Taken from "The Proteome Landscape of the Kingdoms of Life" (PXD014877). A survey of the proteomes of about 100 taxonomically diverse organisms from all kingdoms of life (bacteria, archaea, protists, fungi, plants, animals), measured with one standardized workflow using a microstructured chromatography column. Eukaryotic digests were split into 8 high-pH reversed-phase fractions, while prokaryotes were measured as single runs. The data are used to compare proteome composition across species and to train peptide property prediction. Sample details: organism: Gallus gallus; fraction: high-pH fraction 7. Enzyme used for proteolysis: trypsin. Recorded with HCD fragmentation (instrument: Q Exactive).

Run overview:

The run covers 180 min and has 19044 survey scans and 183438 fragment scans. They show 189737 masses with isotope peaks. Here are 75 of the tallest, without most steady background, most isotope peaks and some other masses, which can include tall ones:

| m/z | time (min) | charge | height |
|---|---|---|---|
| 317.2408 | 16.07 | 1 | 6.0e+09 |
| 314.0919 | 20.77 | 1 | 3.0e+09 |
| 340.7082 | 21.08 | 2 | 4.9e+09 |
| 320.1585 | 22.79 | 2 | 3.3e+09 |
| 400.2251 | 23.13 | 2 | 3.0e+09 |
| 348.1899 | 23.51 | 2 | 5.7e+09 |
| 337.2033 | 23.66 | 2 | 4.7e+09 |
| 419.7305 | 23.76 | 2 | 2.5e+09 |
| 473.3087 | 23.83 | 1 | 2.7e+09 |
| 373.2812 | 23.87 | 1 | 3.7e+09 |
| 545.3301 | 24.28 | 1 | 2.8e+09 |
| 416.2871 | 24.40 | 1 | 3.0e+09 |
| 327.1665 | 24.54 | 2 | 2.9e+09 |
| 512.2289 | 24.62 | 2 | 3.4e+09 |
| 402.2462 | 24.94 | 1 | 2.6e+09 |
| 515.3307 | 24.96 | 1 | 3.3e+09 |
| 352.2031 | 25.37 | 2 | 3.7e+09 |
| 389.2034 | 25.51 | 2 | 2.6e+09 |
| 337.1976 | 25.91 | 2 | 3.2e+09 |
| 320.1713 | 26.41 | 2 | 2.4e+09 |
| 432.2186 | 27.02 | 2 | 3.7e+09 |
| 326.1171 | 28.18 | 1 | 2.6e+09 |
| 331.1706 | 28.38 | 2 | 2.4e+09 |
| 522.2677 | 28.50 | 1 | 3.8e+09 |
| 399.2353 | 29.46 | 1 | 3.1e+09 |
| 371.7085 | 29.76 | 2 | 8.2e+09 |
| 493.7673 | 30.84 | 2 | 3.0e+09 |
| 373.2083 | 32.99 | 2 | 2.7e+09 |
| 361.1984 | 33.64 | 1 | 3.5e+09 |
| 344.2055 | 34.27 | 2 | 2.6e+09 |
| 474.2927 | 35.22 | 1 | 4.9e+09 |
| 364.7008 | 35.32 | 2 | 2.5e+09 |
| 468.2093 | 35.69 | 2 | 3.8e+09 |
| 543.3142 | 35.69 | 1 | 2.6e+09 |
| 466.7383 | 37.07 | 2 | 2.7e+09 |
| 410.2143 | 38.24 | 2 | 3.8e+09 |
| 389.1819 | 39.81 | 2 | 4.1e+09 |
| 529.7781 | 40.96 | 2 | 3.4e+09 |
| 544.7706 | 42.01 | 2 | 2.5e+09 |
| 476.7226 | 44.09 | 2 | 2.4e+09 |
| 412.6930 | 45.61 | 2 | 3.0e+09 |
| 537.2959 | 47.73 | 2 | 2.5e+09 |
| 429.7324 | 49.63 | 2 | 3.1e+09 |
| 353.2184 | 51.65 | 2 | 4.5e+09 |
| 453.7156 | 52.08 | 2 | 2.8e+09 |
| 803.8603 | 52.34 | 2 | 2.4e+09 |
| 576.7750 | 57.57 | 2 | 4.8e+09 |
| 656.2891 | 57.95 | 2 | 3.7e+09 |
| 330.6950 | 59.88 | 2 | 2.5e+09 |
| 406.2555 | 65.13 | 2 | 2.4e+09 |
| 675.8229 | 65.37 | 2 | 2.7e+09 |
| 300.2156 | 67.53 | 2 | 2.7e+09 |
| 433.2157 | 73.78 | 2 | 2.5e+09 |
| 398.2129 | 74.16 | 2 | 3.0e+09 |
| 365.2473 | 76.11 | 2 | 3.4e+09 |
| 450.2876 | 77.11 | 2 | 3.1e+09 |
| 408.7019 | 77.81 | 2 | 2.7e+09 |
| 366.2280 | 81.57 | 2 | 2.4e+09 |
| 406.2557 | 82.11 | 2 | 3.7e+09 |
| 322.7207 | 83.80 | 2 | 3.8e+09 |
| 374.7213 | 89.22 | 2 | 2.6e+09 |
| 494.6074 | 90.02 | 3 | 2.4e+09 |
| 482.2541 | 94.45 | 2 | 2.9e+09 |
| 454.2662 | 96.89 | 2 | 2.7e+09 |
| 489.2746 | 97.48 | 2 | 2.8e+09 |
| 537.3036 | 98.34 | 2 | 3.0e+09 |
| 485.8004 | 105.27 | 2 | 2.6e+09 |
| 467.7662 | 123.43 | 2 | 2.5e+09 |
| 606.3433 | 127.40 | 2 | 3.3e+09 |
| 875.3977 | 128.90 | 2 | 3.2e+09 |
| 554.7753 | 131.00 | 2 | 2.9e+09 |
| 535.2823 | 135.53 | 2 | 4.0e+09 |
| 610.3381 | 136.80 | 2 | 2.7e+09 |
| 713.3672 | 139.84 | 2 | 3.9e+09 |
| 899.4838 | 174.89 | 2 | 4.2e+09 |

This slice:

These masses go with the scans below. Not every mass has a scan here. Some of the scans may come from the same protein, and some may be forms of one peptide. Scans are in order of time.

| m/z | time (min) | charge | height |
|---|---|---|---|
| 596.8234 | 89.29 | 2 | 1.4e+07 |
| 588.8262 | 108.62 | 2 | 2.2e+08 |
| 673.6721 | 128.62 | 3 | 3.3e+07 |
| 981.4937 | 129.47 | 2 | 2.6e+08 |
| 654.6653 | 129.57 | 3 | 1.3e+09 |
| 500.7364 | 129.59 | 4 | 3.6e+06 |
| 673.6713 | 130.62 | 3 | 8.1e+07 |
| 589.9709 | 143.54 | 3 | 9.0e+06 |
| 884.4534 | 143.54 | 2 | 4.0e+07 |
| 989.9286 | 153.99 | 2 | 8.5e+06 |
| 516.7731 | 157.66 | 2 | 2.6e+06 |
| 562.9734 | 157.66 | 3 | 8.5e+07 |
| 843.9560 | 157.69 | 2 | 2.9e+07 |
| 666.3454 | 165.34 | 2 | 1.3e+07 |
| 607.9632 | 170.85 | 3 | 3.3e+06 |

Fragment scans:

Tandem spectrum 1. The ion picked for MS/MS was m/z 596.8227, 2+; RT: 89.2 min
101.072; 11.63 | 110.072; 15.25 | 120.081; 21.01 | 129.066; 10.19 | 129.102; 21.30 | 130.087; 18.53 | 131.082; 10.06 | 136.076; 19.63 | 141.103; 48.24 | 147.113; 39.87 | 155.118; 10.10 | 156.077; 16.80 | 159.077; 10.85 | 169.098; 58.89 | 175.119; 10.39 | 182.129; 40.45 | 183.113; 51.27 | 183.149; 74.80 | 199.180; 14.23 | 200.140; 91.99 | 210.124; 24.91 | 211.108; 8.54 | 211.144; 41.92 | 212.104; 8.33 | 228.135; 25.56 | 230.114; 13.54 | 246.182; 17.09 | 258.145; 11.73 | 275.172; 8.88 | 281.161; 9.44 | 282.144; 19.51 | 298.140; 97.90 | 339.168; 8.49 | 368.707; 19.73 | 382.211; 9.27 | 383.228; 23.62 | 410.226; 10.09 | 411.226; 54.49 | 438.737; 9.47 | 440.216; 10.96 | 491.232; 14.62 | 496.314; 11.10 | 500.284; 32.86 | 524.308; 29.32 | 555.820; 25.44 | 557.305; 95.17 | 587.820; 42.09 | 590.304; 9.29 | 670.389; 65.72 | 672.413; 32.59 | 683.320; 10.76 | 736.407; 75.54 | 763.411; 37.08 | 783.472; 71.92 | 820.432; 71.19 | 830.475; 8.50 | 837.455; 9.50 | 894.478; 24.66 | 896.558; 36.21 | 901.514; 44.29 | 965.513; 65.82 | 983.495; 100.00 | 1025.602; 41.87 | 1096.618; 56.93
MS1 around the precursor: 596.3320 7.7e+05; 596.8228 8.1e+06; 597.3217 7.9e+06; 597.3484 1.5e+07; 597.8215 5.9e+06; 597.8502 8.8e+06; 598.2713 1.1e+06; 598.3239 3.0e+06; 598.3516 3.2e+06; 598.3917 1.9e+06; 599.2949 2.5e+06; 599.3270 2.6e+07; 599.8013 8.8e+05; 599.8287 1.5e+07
Proposed peptide: QVAGTPM(ox)FVVK - firm, 99%
Assignments: 200.14 (a2) | 736.41 (y6) | 820.43 (y7-NH3) | 965.51 (y9) | 901.51 (y9-CH4SO) | 587.82 (precursor-H2O²⁺) | 147.11 (y1) | 672.41 (y6-CH4SO) | 228.14 (b2) | 210.12 (b2-H2O) | 894.48 (y8) | 129.10 (y1-H2O) | 120.08 (imm(F)) | 368.71 (y6²⁺) | 282.14 (b3-NH3) | 130.09 (y1-NH3) | 246.18 (y2) | 491.23 (internal PM(ox)FV) | 230.11 (internal AGT) | 101.07 (a1) | 440.22 (b5-NH3) | 683.32 (b7-H2O) | 410.23 (y7-H2O²⁺) | 837.46 (y7) | 438.74 (y8-H2O²⁺) | 281.16 (b3-H2O) | 590.30 (internal PM(ox)FVV) | 211.11 (b2-NH3) | 830.48 (y8-CH4SO) | 339.17 (b4-NH3) | 212.10 (internal AGT-H2O)

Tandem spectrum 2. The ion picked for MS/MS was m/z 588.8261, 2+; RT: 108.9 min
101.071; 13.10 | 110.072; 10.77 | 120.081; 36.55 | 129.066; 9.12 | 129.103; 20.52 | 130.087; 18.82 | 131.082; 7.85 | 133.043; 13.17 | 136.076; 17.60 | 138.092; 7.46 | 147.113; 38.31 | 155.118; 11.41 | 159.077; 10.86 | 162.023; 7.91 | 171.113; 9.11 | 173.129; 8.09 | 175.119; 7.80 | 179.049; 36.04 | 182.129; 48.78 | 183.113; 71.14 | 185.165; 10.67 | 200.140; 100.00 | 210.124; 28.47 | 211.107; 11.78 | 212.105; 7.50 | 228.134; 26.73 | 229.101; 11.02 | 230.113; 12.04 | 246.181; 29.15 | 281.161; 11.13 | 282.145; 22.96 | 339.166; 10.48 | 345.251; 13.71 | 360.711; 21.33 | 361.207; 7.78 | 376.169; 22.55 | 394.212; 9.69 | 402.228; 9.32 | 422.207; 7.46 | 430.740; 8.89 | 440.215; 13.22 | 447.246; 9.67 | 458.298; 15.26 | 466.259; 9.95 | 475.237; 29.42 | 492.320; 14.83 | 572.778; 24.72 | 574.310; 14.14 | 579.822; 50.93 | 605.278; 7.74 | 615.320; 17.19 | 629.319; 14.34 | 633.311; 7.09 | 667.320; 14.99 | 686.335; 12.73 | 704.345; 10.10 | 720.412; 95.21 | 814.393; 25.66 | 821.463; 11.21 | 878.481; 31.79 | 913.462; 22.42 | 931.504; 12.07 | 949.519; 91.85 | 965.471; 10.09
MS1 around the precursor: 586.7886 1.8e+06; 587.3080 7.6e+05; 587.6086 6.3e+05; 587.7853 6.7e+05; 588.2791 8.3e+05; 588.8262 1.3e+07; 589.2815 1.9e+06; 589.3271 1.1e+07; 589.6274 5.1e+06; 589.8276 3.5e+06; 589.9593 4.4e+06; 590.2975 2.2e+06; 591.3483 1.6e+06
Against scan 1, the neutral mass is about 15.99 Da lighter. Shared peaks include scan 1's b2, y1 and y2. Shifted by that mass, divided by the ion's charge: that scan's y6 to 720.41, y6²⁺ to 360.71, y7 to 821.46, y8 to 878.48, y9 to 949.52.
Proposed peptide: QVAGTPMFVVK - firm, 99%
Assignments: 200.14 (a2) | 720.41 (y6) | 949.52 (y9) | 579.82 (precursor-H2O²⁺) | 147.11 (y1) | 120.08 (imm(F)) | 878.48 (y8) | 475.24 (internal PMFV) | 246.18 (y2) | 210.12 (b2-H2O) | 228.13 (b2) | 814.39 (b8-H2O) | 282.15 (b3-NH3) | 376.17 (internal PMF) | 913.46 (b9-H2O) | 360.71 (y6²⁺) | 129.10 (y1-H2O) | 130.09 (y1-NH3) | 667.32 (b7-H2O) | 492.32 (y4) | 574.31 (internal PMFVV) | 345.25 (y3) | 440.22 (b5-NH3) | 101.07 (a1) | 931.50 (y9-H2O) | 230.11 (internal AGT) | 211.11 (b2-NH3) | 821.46 (y7) | 281.16 (b3-H2O) | 229.10 (internal PM) | 159.08 (internal GT) | 339.17 (b4-NH3) | 466.26 (y9-H2O²⁺) | 402.23 (y7-H2O²⁺) | 129.07 (internal AG) | 171.11 (internal VA) | 430.74 (y8-H2O²⁺) | 131.08 (internal GT-CO) | 212.11 (internal AGT-H2O)

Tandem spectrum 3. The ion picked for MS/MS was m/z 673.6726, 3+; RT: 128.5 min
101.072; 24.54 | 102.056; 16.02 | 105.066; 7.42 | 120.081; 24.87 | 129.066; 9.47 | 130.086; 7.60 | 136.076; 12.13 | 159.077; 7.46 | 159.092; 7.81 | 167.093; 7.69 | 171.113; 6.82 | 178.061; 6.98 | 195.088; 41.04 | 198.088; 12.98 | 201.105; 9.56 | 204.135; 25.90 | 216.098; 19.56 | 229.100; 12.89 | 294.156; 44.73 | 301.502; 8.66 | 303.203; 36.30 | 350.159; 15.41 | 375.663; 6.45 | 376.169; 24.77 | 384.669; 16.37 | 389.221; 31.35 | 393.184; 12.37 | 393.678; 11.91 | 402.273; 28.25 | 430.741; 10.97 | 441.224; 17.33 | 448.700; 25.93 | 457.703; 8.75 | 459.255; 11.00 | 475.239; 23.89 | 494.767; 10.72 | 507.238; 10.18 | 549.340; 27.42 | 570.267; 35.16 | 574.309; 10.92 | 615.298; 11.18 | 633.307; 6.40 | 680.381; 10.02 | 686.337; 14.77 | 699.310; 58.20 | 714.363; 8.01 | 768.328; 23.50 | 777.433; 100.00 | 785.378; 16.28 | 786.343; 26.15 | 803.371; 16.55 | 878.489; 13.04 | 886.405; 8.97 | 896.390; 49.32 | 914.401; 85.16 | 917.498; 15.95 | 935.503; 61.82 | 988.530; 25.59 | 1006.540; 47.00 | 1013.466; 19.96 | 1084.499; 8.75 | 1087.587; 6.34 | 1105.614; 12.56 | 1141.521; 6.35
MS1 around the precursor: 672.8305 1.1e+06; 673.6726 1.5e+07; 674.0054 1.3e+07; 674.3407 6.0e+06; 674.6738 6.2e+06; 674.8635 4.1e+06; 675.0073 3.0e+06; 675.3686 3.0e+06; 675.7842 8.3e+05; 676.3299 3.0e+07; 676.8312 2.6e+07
Proposed peptide: no peptide assigned

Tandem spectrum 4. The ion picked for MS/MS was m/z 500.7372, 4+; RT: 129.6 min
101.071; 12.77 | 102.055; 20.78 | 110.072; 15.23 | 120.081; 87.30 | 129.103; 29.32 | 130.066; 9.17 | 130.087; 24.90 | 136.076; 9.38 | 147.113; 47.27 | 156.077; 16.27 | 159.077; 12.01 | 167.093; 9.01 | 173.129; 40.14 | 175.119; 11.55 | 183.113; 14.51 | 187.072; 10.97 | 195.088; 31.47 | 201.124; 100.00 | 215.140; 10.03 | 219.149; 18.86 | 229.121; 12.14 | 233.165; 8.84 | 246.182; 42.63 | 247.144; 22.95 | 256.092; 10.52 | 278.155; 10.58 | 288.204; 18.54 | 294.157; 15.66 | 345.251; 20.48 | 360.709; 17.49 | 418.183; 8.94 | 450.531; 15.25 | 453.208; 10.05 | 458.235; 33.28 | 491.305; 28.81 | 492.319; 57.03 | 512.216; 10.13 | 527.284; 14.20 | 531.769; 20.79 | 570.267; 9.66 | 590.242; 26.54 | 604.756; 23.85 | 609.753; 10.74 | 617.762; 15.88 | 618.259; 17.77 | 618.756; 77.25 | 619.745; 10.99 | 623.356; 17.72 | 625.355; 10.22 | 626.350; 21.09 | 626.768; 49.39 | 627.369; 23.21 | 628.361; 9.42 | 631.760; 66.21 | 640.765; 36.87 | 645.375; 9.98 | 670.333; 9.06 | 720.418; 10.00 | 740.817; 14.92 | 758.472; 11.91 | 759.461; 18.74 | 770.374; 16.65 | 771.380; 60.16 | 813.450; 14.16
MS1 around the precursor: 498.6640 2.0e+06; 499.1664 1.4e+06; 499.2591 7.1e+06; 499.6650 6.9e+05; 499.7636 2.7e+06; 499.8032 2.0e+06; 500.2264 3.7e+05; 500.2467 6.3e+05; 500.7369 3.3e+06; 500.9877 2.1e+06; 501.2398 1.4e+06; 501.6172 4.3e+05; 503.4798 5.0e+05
Compared with scan 2, the neutral mass is about 823.28 Da heavier. Recurring here: scan 2's y1, y2, y3, y4, y6 and y6²⁺.
Proposed peptide: GHVFEESQVAGTPMFVVK with a calcium ion in place of two protons (+37.947 Da) (unlocalised) - good, 90%
Assignments: 120.08 (imm(F)) | 631.76 (b12-H2O²⁺) | 492.32 (y4) | 147.11 (y1) | 246.18 (y2) | 173.13 (y3²⁺) | 640.77 (b12²⁺) | 195.09 (b2) | 129.10 (y1-H2O) | 590.24 (b11²⁺) | 130.09 (y1-NH3) | 102.06 (imm(E)) | 345.25 (y3) | 623.36 (y5) | 360.71 (y6²⁺) | 294.16 (b3) | 110.07 (imm(H)) | 101.07 (imm(Q)) | 720.42 (y6) | 570.27 (b5) | 167.09 (a2)

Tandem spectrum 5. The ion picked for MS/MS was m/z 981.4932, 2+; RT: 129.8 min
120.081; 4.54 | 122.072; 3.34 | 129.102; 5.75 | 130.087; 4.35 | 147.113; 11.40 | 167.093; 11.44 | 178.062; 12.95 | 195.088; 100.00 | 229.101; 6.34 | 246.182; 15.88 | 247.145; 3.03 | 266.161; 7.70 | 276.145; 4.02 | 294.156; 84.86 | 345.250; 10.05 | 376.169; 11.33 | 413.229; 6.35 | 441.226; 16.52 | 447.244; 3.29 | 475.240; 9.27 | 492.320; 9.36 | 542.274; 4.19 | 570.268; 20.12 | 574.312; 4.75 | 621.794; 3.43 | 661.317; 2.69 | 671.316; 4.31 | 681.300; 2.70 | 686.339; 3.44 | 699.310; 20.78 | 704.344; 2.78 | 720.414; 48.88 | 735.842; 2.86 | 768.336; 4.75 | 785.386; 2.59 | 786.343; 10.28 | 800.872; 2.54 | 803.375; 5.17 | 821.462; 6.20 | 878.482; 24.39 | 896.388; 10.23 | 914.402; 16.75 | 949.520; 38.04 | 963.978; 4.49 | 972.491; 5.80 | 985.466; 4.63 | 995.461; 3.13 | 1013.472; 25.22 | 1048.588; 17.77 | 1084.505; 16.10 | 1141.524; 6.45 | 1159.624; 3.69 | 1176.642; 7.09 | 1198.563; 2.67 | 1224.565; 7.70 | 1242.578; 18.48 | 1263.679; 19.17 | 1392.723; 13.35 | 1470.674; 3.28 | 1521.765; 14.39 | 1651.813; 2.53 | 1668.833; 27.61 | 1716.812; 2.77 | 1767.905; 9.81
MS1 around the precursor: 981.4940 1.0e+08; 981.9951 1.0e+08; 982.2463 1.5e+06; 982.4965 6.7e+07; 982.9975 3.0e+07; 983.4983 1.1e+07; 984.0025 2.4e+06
Relative to scan 4, this peptide measures about 37.95 Da lighter. Shared peaks include scan 4's b2, b3, b5, y1, y2, y3, y4 and y6. Moved by the same mass, divided by the ion's charge: that scan's b12²⁺ to 621.79.
Proposed peptide: GHVFEESQVAGTPMFVVK - firm, 99%
Assignments: 195.09 (b2) | 294.16 (b3) | 720.41 (y6) | 949.52 (y9) | 1668.83 (y15) | 1013.47 (b9) | 878.48 (y8) | 699.31 (b6) | 570.27 (b5) | 1263.68 (y12) | 1242.58 (b12) | 1048.59 (y10) | 914.40 (b8) | 441.23 (b4) | 1084.51 (b10) | 246.18 (y2) | 1521.77 (y14) | 1392.72 (y13) | 167.09 (a2) | 147.11 (y1) | 376.17 (internal PMF) | 786.34 (b7) | 896.39 (b8-H2O) | 345.25 (y3) | 1767.91 (y16) | 492.32 (y4) | 475.24 (internal PMFV) | 266.16 (a3) | 1224.57 (b12-H2O) | 1176.64 (y11) | 1141.52 (b11) | 413.23 (a4) | 229.10 (internal PM) | 821.46 (y7) | 972.49 (precursor-H2O²⁺) | 129.10 (y1-H2O) | 768.34 (b7-H2O) | 120.08 (imm(F)) | 130.09 (y1-NH3) | 671.32 (a6) | 542.27 (a5) | 276.15 (b3-H2O) | 1159.62 (y11-NH3) | 621.79 (b12²⁺) | 1470.67 (b14) | 995.46 (b9-H2O) | 247.15 (internal VF) | 735.84 (b14²⁺) | 1716.81 (b16) | 681.30 (b6-H2O) | 661.32 (b13-H2O²⁺) | 1651.81 (y15-NH3)

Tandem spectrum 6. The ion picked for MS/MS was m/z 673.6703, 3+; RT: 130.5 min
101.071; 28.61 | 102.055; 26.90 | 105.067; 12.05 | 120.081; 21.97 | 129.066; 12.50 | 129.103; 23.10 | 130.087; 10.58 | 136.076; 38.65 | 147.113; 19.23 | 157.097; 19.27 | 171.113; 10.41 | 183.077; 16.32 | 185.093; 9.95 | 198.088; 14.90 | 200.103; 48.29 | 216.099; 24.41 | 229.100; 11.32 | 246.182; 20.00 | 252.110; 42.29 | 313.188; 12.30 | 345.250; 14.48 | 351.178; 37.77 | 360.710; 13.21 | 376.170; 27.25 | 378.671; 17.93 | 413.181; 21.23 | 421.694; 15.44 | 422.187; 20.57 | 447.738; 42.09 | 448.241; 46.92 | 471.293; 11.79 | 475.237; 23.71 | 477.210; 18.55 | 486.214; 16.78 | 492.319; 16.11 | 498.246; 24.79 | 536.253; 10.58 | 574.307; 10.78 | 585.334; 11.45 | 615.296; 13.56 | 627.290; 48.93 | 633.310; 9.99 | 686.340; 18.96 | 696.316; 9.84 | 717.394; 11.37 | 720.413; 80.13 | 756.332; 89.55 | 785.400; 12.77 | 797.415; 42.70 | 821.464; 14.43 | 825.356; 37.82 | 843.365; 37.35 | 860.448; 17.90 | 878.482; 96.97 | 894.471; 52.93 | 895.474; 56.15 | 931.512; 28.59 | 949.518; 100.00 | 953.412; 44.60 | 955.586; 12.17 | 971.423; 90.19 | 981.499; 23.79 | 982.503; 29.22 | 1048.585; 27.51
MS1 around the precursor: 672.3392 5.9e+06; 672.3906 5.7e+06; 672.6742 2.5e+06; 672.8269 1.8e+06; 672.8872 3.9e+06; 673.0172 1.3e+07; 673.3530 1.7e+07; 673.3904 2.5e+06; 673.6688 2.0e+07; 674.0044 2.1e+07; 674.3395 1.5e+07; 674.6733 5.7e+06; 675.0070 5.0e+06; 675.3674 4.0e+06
Compared with scan 5, this peptide measures about 57.02 Da heavier. Shared peaks include scan 5's y2, y3, y4, y6, y7, y8, y9 and y10. Shifted by that mass: that scan's b2 to 252.11, b3 to 351.18, b4 to 498.25, b5 to 627.29, b6 to 756.33.
Proposed peptide: (cam)-GHVFEESQVAGTPMFVVK - fair, 65%; else GH(cam)VFEESQVAGTPMFVVK - speculative, 25%
These differ only in where the modification sits.
Assignments, assuming the first: 949.52 (y9) | 878.48 (y8) | 971.42 (b8) | 756.33 (b6) | 720.41 (y6) | 627.29 (b5) | 953.41 (b8-H2O) | 252.11 (b2) | 825.36 (b7-H2O) | 351.18 (b3) | 843.37 (b7) | 101.07 (imm(Q)) | 931.51 (y9-H2O) | 1048.59 (y10) | 376.17 (internal PMF) | 102.06 (imm(E)) | 498.25 (b4) | 216.10 (internal SQ) | 475.24 (internal PMFV) | 129.10 (y1-H2O) | 120.08 (imm(F)) | 413.18 (b7-H2O²⁺) | 422.19 (b7²⁺) | 246.18 (y2) | 147.11 (y1) | 477.21 (b8-H2O²⁺) | 378.67 (b6²⁺) | 486.21 (b8²⁺) | 492.32 (y4) | 198.09 (internal SQ-H2O) | 345.25 (y3) | 821.46 (y7) | 360.71 (y6²⁺) | 129.07 (internal AG) | 229.10 (internal PM) | 574.31 (internal PMFVV) | 130.09 (y1-NH3) | 171.11 (internal VA)

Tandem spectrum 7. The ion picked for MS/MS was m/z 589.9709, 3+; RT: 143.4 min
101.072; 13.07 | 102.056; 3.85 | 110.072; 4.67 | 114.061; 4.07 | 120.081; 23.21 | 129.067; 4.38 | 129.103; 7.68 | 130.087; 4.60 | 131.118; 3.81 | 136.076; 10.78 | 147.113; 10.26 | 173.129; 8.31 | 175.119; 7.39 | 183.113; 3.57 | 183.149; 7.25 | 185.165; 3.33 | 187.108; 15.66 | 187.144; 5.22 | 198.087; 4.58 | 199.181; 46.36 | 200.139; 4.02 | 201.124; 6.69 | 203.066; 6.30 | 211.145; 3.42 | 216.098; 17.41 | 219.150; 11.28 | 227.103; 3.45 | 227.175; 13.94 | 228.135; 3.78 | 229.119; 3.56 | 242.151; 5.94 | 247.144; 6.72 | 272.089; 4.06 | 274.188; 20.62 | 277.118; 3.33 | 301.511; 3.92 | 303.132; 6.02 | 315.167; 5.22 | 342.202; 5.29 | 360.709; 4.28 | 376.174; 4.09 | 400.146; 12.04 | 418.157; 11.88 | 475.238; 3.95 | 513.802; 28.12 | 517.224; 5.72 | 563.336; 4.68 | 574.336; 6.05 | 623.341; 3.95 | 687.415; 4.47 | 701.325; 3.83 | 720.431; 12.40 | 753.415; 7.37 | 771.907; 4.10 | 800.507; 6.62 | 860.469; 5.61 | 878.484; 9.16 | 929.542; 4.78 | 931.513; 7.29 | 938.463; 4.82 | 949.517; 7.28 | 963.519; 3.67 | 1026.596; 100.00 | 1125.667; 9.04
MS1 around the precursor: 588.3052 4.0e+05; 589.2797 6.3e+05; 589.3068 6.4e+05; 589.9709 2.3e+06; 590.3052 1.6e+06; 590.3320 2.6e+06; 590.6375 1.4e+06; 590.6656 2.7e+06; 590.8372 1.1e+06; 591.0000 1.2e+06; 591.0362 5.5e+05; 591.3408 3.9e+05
Relative to scan 5, the neutral mass is about 194.08 Da lighter. Shared peaks include scan 5's y1, y8 and y9. Moved by the same mass: that scan's b4 to 247.14 (b2 here).
Proposed peptide: VFEESQVAGTPMFVVK - good, 85%
Assignments: 120.08 (imm(F)) | 101.07 (imm(Q)) | 219.15 (a2) | 147.11 (y1) | 878.48 (y8) | 173.13 (y3²⁺) | 129.10 (y1-H2O) | 931.51 (y9-H2O) | 949.52 (y9) | 247.14 (b2) | 860.47 (y8-H2O) | 130.09 (y1-NH3) | 360.71 (y6²⁺) | 623.34 (y12-H2O²⁺) | 102.06 (imm(E))

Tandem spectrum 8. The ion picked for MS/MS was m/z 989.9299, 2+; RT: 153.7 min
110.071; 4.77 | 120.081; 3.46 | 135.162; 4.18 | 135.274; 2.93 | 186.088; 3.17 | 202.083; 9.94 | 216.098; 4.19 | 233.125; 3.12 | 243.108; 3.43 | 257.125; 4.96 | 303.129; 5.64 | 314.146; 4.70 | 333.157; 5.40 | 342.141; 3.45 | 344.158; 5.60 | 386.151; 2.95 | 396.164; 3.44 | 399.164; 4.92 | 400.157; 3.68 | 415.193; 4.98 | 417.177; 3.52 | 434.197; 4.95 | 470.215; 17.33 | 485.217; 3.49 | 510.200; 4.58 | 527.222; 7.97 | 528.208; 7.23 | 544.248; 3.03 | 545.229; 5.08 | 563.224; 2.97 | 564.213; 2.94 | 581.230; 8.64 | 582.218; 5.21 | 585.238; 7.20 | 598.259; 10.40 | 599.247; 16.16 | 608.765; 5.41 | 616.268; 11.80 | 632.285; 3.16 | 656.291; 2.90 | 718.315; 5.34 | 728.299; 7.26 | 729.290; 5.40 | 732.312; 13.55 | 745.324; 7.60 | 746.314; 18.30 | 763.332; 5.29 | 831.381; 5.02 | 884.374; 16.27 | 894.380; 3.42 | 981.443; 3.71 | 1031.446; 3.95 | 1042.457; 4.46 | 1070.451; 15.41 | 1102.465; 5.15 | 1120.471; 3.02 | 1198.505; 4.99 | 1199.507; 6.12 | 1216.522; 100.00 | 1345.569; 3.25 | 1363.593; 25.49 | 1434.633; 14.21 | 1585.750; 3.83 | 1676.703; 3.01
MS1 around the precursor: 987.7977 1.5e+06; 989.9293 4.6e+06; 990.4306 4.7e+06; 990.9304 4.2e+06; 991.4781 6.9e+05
Proposed peptide: SNTGGQAFPQC(cam)VFDHWQ - firm, 99%
Assignments: 1216.52 (y9) | 1363.59 (y10) | 746.31 (b8-NH3) | 470.22 (y3) | 599.25 (b7-NH3) | 1434.63 (y11) | 732.31 (y5) | 616.27 (b7) | 598.26 (b7-H2O) | 202.08 (b2) | 527.22 (b6-H2O) | 745.32 (b8-H2O) | 528.21 (b6-NH3) | 585.24 (y4) | 1199.51 (y9-NH3) | 303.13 (b3) | 344.16 (internal TGGQ) | 608.77 (y9²⁺) | 333.16 (y2) | 763.33 (b8) | 545.23 (b6) | 831.38 (y6) | 1198.51 (y9-H2O) | 257.13 (internal GQA) | 399.16 (b5-H2O) | 110.07 (imm(H)) | 314.15 (internal GGQA) | 216.10 (internal NT) | 417.18 (b5) | 485.22 (internal PQC(cam)V) | 120.08 (imm(F)) | 342.14 (b4-H2O) | 243.11 (internal GGQ) | 1345.57 (y10-H2O) | 186.09 (internal GQ) | 632.29 (internal PQC(cam)VF) | 386.15 (internal PQC(cam))

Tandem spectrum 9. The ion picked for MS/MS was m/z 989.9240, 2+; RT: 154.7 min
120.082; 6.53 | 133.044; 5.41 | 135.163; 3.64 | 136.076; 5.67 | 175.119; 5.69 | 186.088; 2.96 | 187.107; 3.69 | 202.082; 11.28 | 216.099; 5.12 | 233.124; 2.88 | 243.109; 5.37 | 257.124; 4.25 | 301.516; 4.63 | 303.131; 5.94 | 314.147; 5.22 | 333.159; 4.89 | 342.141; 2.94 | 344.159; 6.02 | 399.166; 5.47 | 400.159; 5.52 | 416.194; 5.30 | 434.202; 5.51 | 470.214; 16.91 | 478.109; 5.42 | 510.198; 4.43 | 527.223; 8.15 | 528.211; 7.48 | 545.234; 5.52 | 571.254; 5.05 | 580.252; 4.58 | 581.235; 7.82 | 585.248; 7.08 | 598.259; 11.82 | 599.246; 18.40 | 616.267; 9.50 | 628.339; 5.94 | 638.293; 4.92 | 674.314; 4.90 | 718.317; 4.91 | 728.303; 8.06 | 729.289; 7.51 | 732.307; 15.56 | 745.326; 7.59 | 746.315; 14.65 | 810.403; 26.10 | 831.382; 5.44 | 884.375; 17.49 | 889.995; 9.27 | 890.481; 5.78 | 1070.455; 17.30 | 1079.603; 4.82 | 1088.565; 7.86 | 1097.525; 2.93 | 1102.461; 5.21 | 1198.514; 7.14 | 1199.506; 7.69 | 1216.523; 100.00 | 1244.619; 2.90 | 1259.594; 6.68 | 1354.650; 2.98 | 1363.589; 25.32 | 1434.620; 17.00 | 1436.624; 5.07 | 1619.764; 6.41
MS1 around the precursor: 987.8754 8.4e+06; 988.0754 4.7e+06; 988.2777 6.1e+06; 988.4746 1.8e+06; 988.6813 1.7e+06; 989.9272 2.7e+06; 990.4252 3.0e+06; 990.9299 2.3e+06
Same precursor as scan 8. Recurring here: that scan's y2, y3, y4, y5, y6, y9, y10 and y11.
Proposed peptide: SNTGGQAFPQC(cam)VFDHWQ - firm, 99%
Assignments: 1216.52 (y9) | 1363.59 (y10) | 599.25 (b7-NH3) | 1434.62 (y11) | 470.21 (y3) | 732.31 (y5) | 746.32 (b8-NH3) | 598.26 (b7-H2O) | 202.08 (b2) | 616.27 (b7) | 527.22 (b6-H2O) | 1199.51 (y9-NH3) | 745.33 (b8-H2O) | 528.21 (b6-NH3) | 1198.51 (y9-H2O) | 585.25 (y4) | 120.08 (imm(F)) | 344.16 (internal TGGQ) | 303.13 (b3) | 400.16 (internal FDH) | 545.23 (b6) | 399.17 (b5-H2O) | 831.38 (y6) | 133.04 (imm(C(cam))) | 243.11 (internal GGQ) | 314.15 (internal GGQA) | 1102.46 (y8-NH3) | 216.10 (internal NT) | 333.16 (y2) | 257.12 (internal GQA) | 186.09 (internal GQ) | 342.14 (b4-H2O)

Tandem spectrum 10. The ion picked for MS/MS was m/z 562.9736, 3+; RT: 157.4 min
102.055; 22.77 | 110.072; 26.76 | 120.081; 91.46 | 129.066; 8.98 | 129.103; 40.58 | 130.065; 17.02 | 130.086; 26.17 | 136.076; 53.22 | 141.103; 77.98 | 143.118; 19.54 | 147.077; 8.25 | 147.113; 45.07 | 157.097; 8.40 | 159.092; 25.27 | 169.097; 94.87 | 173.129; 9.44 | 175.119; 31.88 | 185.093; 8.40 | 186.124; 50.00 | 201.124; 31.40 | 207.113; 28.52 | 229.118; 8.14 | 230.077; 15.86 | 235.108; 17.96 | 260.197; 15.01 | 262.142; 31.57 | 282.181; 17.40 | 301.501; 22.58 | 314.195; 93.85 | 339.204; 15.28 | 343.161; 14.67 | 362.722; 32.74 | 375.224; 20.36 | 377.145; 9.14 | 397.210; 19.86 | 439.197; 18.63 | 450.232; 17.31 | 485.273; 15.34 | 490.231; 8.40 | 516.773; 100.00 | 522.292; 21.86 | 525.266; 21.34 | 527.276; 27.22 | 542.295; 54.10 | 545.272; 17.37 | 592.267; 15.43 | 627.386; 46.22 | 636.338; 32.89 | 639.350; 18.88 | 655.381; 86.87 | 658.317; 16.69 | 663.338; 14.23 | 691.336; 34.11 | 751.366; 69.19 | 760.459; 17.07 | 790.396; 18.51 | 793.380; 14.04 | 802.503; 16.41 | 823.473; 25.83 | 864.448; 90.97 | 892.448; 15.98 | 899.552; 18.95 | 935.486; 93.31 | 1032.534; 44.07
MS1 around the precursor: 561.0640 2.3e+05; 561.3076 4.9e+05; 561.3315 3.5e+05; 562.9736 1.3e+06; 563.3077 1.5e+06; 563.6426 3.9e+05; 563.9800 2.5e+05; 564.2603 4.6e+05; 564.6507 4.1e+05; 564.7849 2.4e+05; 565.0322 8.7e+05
Proposed peptide: GLK(cam)EGIPALDNFLDK - tentative, 45%; else (cam)-GLKEGIPALDNFLDK - speculative, 25%; else GLKE(cam)GIPALDNFLDK - speculative, 5%
These differ only in where the modification sits.
Assignments, assuming the first: 516.77 (y9²⁺) | 169.10 (internal PA) | 935.49 (y8) | 120.08 (imm(F)) | 864.45 (y7) | 655.38 (b6) | 141.10 (internal PA-CO) | 751.37 (y6) | 542.30 (b5) | 627.39 (a6) | 147.11 (y1) | 1032.53 (y9) | 129.10 (y1-H2O) | 636.34 (y5) | 262.14 (y2) | 201.12 (internal LD-CO) | 130.09 (y1-NH3) | 823.47 (b8) | 102.06 (imm(E)) | 522.29 (y4) | 525.27 (b5-NH3) | 375.22 (y3) | 397.21 (internal EGIP) | 143.12 (a2) | 282.18 (internal IPA) | 658.32 (internal PALDNF) | 230.08 (internal DN) | 485.27 (b4) | 339.20 (b3-NH3) | 343.16 (internal LDN) | 377.15 (internal DNF) | 490.23 (internal LDNF) | 229.12 (internal LD)

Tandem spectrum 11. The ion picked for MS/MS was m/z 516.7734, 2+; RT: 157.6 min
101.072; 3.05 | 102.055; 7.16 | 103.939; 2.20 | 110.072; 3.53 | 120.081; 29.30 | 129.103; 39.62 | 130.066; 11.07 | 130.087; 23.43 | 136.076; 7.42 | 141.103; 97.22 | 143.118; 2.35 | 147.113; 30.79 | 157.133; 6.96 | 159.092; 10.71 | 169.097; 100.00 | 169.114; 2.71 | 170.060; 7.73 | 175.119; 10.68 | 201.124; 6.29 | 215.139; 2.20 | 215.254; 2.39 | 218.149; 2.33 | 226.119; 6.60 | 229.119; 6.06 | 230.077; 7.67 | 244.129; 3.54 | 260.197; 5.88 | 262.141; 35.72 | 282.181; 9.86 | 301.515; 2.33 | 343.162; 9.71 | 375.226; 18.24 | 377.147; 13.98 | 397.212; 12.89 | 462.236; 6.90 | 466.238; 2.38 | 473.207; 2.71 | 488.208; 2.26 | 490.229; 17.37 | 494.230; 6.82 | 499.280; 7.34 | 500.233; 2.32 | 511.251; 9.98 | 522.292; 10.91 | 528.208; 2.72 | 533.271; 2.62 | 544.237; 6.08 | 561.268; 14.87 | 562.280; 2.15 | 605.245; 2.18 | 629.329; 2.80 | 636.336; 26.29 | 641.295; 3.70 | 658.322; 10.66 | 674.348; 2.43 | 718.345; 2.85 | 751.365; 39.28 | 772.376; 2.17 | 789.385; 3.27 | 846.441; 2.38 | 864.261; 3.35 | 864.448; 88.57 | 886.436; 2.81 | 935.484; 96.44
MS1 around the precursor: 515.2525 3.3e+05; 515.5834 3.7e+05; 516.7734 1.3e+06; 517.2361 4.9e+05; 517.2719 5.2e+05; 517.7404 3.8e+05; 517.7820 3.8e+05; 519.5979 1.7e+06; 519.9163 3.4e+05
Proposed peptide: PALDNFLDK - firm, 99%
Assignments: 169.10 (b2) | 141.10 (a2) | 935.48 (y8) | 864.45 (y7) | 129.10 (y1-H2O) | 751.37 (y6) | 262.14 (y2) | 147.11 (y1) | 120.08 (imm(F)) | 636.34 (y5) | 130.09 (y1-NH3) | 375.23 (y3) | 490.23 (internal LDNF) | 377.15 (internal DNF) | 397.21 (b4) | 522.29 (y4) | 658.32 (b6) | 511.25 (b5) | 282.18 (b3) | 343.16 (internal LDN) | 230.08 (internal DN) | 494.23 (b5-NH3) | 201.12 (internal LD-CO) | 229.12 (internal LD) | 641.30 (b6-NH3) | 244.13 (y2-H2O) | 886.44 (b8) | 846.44 (y7-H2O)

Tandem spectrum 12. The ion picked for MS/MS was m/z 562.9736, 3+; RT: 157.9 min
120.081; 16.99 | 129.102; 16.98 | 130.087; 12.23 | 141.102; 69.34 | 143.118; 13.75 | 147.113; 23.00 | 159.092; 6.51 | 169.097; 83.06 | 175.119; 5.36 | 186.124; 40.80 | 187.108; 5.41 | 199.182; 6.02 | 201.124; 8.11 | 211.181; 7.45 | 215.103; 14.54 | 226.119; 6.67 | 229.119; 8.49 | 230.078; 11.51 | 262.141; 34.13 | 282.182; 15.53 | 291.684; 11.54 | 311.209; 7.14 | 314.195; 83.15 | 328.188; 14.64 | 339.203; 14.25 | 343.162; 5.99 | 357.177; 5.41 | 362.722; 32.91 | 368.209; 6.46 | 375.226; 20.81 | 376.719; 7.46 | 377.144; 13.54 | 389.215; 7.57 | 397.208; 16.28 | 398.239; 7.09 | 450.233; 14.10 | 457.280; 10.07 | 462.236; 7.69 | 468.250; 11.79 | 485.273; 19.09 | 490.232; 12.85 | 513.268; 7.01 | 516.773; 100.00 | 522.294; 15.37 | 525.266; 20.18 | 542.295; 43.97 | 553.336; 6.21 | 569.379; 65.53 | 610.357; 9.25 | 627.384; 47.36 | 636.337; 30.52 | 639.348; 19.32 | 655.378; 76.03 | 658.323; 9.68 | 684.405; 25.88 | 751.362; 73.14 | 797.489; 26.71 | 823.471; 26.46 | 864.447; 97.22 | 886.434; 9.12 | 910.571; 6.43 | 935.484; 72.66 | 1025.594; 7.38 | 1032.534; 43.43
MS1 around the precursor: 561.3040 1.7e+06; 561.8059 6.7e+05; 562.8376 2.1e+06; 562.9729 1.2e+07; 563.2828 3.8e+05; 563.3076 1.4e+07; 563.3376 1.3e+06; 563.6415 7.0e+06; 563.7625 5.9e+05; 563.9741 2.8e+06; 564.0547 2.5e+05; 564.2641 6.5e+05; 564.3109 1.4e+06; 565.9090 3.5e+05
Proposed peptide: GLK(cam)EGIPALDNFLDK - tentative, 50%; else (cam)-GLKEGIPALDNFLDK - speculative, 15%; else GLKE(cam)GIPALDNFLDK - speculative, 10%
These differ only in where the modification sits.
Assignments, assuming the first: 516.77 (y9²⁺) | 864.45 (y7) | 169.10 (internal PA) | 655.38 (b6) | 751.36 (y6) | 935.48 (y8) | 141.10 (internal PA-CO) | 627.38 (a6) | 542.30 (b5) | 1032.53 (y9) | 262.14 (y2) | 636.34 (y5) | 823.47 (b8) | 147.11 (y1) | 375.23 (y3) | 525.27 (b5-NH3) | 485.27 (b4) | 120.08 (imm(F)) | 129.10 (y1-H2O) | 397.21 (internal EGIP) | 282.18 (internal IPA) | 522.29 (y4) | 339.20 (b3-NH3) | 143.12 (a2) | 377.14 (internal DNF) | 490.23 (internal LDNF) | 130.09 (y1-NH3) | 468.25 (y8²⁺) | 230.08 (internal DN) | 457.28 (a4) | 658.32 (internal PALDNF) | 229.12 (internal LD) | 201.12 (internal LD-CO) | 376.72 (b7²⁺) | 368.21 (b7-NH3²⁺) | 343.16 (internal LDN)

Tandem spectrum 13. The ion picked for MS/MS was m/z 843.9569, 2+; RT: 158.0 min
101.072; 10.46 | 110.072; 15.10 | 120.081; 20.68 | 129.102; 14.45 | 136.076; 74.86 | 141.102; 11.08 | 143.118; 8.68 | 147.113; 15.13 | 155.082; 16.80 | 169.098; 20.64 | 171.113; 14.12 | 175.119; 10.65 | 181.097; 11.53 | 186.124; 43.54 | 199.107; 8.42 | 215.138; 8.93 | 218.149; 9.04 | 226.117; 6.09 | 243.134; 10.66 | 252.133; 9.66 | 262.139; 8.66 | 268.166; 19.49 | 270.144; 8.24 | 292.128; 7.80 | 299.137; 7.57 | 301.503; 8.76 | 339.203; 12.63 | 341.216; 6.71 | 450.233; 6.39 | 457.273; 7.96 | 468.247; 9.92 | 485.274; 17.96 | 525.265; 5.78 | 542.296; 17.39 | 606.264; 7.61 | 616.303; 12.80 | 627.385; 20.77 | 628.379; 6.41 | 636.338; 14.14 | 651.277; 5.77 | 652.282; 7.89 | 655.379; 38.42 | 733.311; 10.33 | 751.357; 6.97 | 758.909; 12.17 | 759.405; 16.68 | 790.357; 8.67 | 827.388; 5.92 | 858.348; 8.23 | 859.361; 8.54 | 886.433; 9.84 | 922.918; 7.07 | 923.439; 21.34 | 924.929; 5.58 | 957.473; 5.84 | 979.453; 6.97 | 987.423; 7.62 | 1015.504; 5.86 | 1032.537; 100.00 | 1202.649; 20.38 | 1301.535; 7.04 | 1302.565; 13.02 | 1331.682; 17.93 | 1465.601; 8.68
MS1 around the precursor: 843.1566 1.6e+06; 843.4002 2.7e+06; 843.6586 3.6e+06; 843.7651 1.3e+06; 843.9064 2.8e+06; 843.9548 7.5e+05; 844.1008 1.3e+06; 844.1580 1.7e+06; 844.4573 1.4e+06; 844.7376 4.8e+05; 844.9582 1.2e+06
Proposed peptide: not identified

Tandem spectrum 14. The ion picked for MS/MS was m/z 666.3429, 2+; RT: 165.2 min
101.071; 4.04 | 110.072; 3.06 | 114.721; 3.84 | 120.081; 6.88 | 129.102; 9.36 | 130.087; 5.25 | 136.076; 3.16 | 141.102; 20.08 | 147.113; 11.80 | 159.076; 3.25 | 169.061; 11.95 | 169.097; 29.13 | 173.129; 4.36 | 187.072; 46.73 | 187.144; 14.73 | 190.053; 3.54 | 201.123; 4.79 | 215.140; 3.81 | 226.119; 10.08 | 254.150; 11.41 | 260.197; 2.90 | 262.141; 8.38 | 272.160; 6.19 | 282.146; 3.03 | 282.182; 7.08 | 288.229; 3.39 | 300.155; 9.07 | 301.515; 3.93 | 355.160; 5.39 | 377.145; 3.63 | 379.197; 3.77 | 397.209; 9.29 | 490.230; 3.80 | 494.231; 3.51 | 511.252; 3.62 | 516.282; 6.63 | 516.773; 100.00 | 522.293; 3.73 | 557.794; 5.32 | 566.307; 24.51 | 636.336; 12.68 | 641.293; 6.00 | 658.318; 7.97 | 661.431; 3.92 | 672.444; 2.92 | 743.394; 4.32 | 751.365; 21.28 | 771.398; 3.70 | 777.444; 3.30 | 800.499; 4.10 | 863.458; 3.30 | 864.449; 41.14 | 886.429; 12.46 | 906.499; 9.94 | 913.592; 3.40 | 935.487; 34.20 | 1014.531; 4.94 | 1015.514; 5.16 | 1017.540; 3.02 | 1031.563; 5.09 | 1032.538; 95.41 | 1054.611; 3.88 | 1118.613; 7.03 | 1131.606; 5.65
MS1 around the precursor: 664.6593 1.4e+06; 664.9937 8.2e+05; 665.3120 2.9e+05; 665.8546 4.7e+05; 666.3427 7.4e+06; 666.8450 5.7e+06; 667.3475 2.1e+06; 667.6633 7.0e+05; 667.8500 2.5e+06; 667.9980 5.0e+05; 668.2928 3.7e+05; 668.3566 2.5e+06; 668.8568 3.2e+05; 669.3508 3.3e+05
Relative to scan 11, the neutral mass is about 299.14 Da heavier. Shared peaks include scan 11's y1, y2, y4, y5, y6, y7 and y8.
Proposed peptide: EGIPALDNFLDK - firm, 99%
Assignments: 516.77 (y9²⁺) | 1032.54 (y9) | 187.07 (b2) | 864.45 (y7) | 935.49 (y8) | 169.10 (internal PA) | 751.37 (y6) | 141.10 (internal PA-CO) | 636.34 (y5) | 169.06 (b2-H2O) | 147.11 (y1) | 129.10 (y1-H2O) | 397.21 (b4) | 300.16 (b3) | 262.14 (y2) | 658.32 (internal PALDNF) | 282.18 (internal IPA) | 120.08 (imm(F)) | 272.16 (a3) | 130.09 (y1-NH3) | 1015.51 (y9-NH3) | 1014.53 (y9-H2O) | 490.23 (internal LDNF) | 379.20 (b4-H2O) | 522.29 (y4) | 377.15 (internal DNF) | 511.25 (internal PALDN) | 159.08 (a2) | 282.15 (b3-H2O)

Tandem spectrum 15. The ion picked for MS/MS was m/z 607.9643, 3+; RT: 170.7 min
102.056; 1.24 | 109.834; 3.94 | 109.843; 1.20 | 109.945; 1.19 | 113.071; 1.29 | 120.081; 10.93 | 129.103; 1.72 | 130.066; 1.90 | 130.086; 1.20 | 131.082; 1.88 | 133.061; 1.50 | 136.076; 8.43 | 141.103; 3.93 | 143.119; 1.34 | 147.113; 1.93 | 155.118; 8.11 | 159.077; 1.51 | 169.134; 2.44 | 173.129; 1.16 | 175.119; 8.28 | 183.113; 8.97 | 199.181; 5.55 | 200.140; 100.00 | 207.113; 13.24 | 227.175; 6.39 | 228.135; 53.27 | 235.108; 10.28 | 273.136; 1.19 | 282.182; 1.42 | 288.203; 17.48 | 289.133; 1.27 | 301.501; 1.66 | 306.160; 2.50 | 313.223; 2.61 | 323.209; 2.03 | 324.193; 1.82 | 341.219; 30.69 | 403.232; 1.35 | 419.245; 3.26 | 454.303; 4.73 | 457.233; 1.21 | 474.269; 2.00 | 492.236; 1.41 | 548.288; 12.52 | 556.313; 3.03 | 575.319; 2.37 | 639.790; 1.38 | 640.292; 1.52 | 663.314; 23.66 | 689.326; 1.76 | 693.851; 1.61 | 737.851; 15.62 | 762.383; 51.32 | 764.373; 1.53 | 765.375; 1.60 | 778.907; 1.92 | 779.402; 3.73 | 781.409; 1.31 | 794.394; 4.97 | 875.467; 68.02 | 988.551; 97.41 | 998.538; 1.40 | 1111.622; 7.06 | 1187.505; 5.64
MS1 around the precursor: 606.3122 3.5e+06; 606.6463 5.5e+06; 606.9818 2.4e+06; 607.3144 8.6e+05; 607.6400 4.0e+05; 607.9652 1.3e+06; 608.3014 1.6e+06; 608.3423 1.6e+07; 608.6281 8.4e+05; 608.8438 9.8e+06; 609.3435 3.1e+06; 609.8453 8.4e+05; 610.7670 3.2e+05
Proposed peptide: AYLPVNESFGFTADLR, carrying a sodium ion in place of a proton (+21.982 Da) at an undetermined site - good, 90%
Assignments: 762.38 (y7-NH3) | 288.20 (y2) | 737.85 (y13²⁺) | 207.11 (a2) | 120.08 (imm(F)) | 235.11 (b2) | 136.08 (imm(Y)) | 175.12 (y1) | 794.39 (y14²⁺) | 779.40 (y7) | 575.32 (y5) | 474.27 (y4) | 689.33 (y12²⁺) | 640.29 (y11²⁺ M+1) | 492.24 (y13³⁺) | 639.79 (y11²⁺) | 403.23 (y3)

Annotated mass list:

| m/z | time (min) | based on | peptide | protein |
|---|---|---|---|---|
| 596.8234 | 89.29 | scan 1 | QVAGTPM(ox)FVVK | EEF2 |
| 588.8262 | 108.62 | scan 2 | QVAGTPMFVVK | EEF2 |
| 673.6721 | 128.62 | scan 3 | unlabelled | - |
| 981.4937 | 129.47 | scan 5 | GHVFEESQVAGTPMFVVK | EEF2 |
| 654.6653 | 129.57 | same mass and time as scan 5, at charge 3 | GHVFEESQVAGTPMFVVK | EEF2 |
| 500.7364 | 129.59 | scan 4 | GHVFEESQVAGTPMFVVK with a calcium ion in place of two protons (+37.947 Da); the site is not settled | EEF2 |
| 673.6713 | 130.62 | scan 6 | (cam)-GHVFEESQVAGTPMFVVK (site uncertain) | EEF2 |
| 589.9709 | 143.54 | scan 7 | VFEESQVAGTPMFVVK | EEF2 |
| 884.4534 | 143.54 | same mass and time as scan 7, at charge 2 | VFEESQVAGTPMFVVK | EEF2 |
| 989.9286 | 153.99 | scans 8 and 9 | SNTGGQAFPQC(cam)VFDHWQ | EEF2 (or a close relative) |
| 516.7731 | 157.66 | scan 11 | PALDNFLDK | EEF2 (or a close relative) |
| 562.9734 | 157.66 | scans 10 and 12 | GLK(cam)EGIPALDNFLDK (only a guess) | EEF2 (or a close relative), if the peptide is right |
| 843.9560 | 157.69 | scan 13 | unlabelled | - |
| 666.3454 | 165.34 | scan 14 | EGIPALDNFLDK | EEF2 (or a close relative) |
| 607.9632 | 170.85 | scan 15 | AYLPVNESFGFTADLR and a sodium ion in place of a proton (+21.982 Da), position not fixed by the fragments | EEF2 (or a close relative) |

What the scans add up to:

- Scans 1, 2, 4, 5, 6, 7, 8, 9, 11, 14 and 15: 7 peptides of Elongation factor 2 (EEF2, Q90705). These scans cover residues 768-818 and 846-857 of its 858 residues. 4 of the peptides could also come from a close relative. Scans 10 and 12 may belong here too.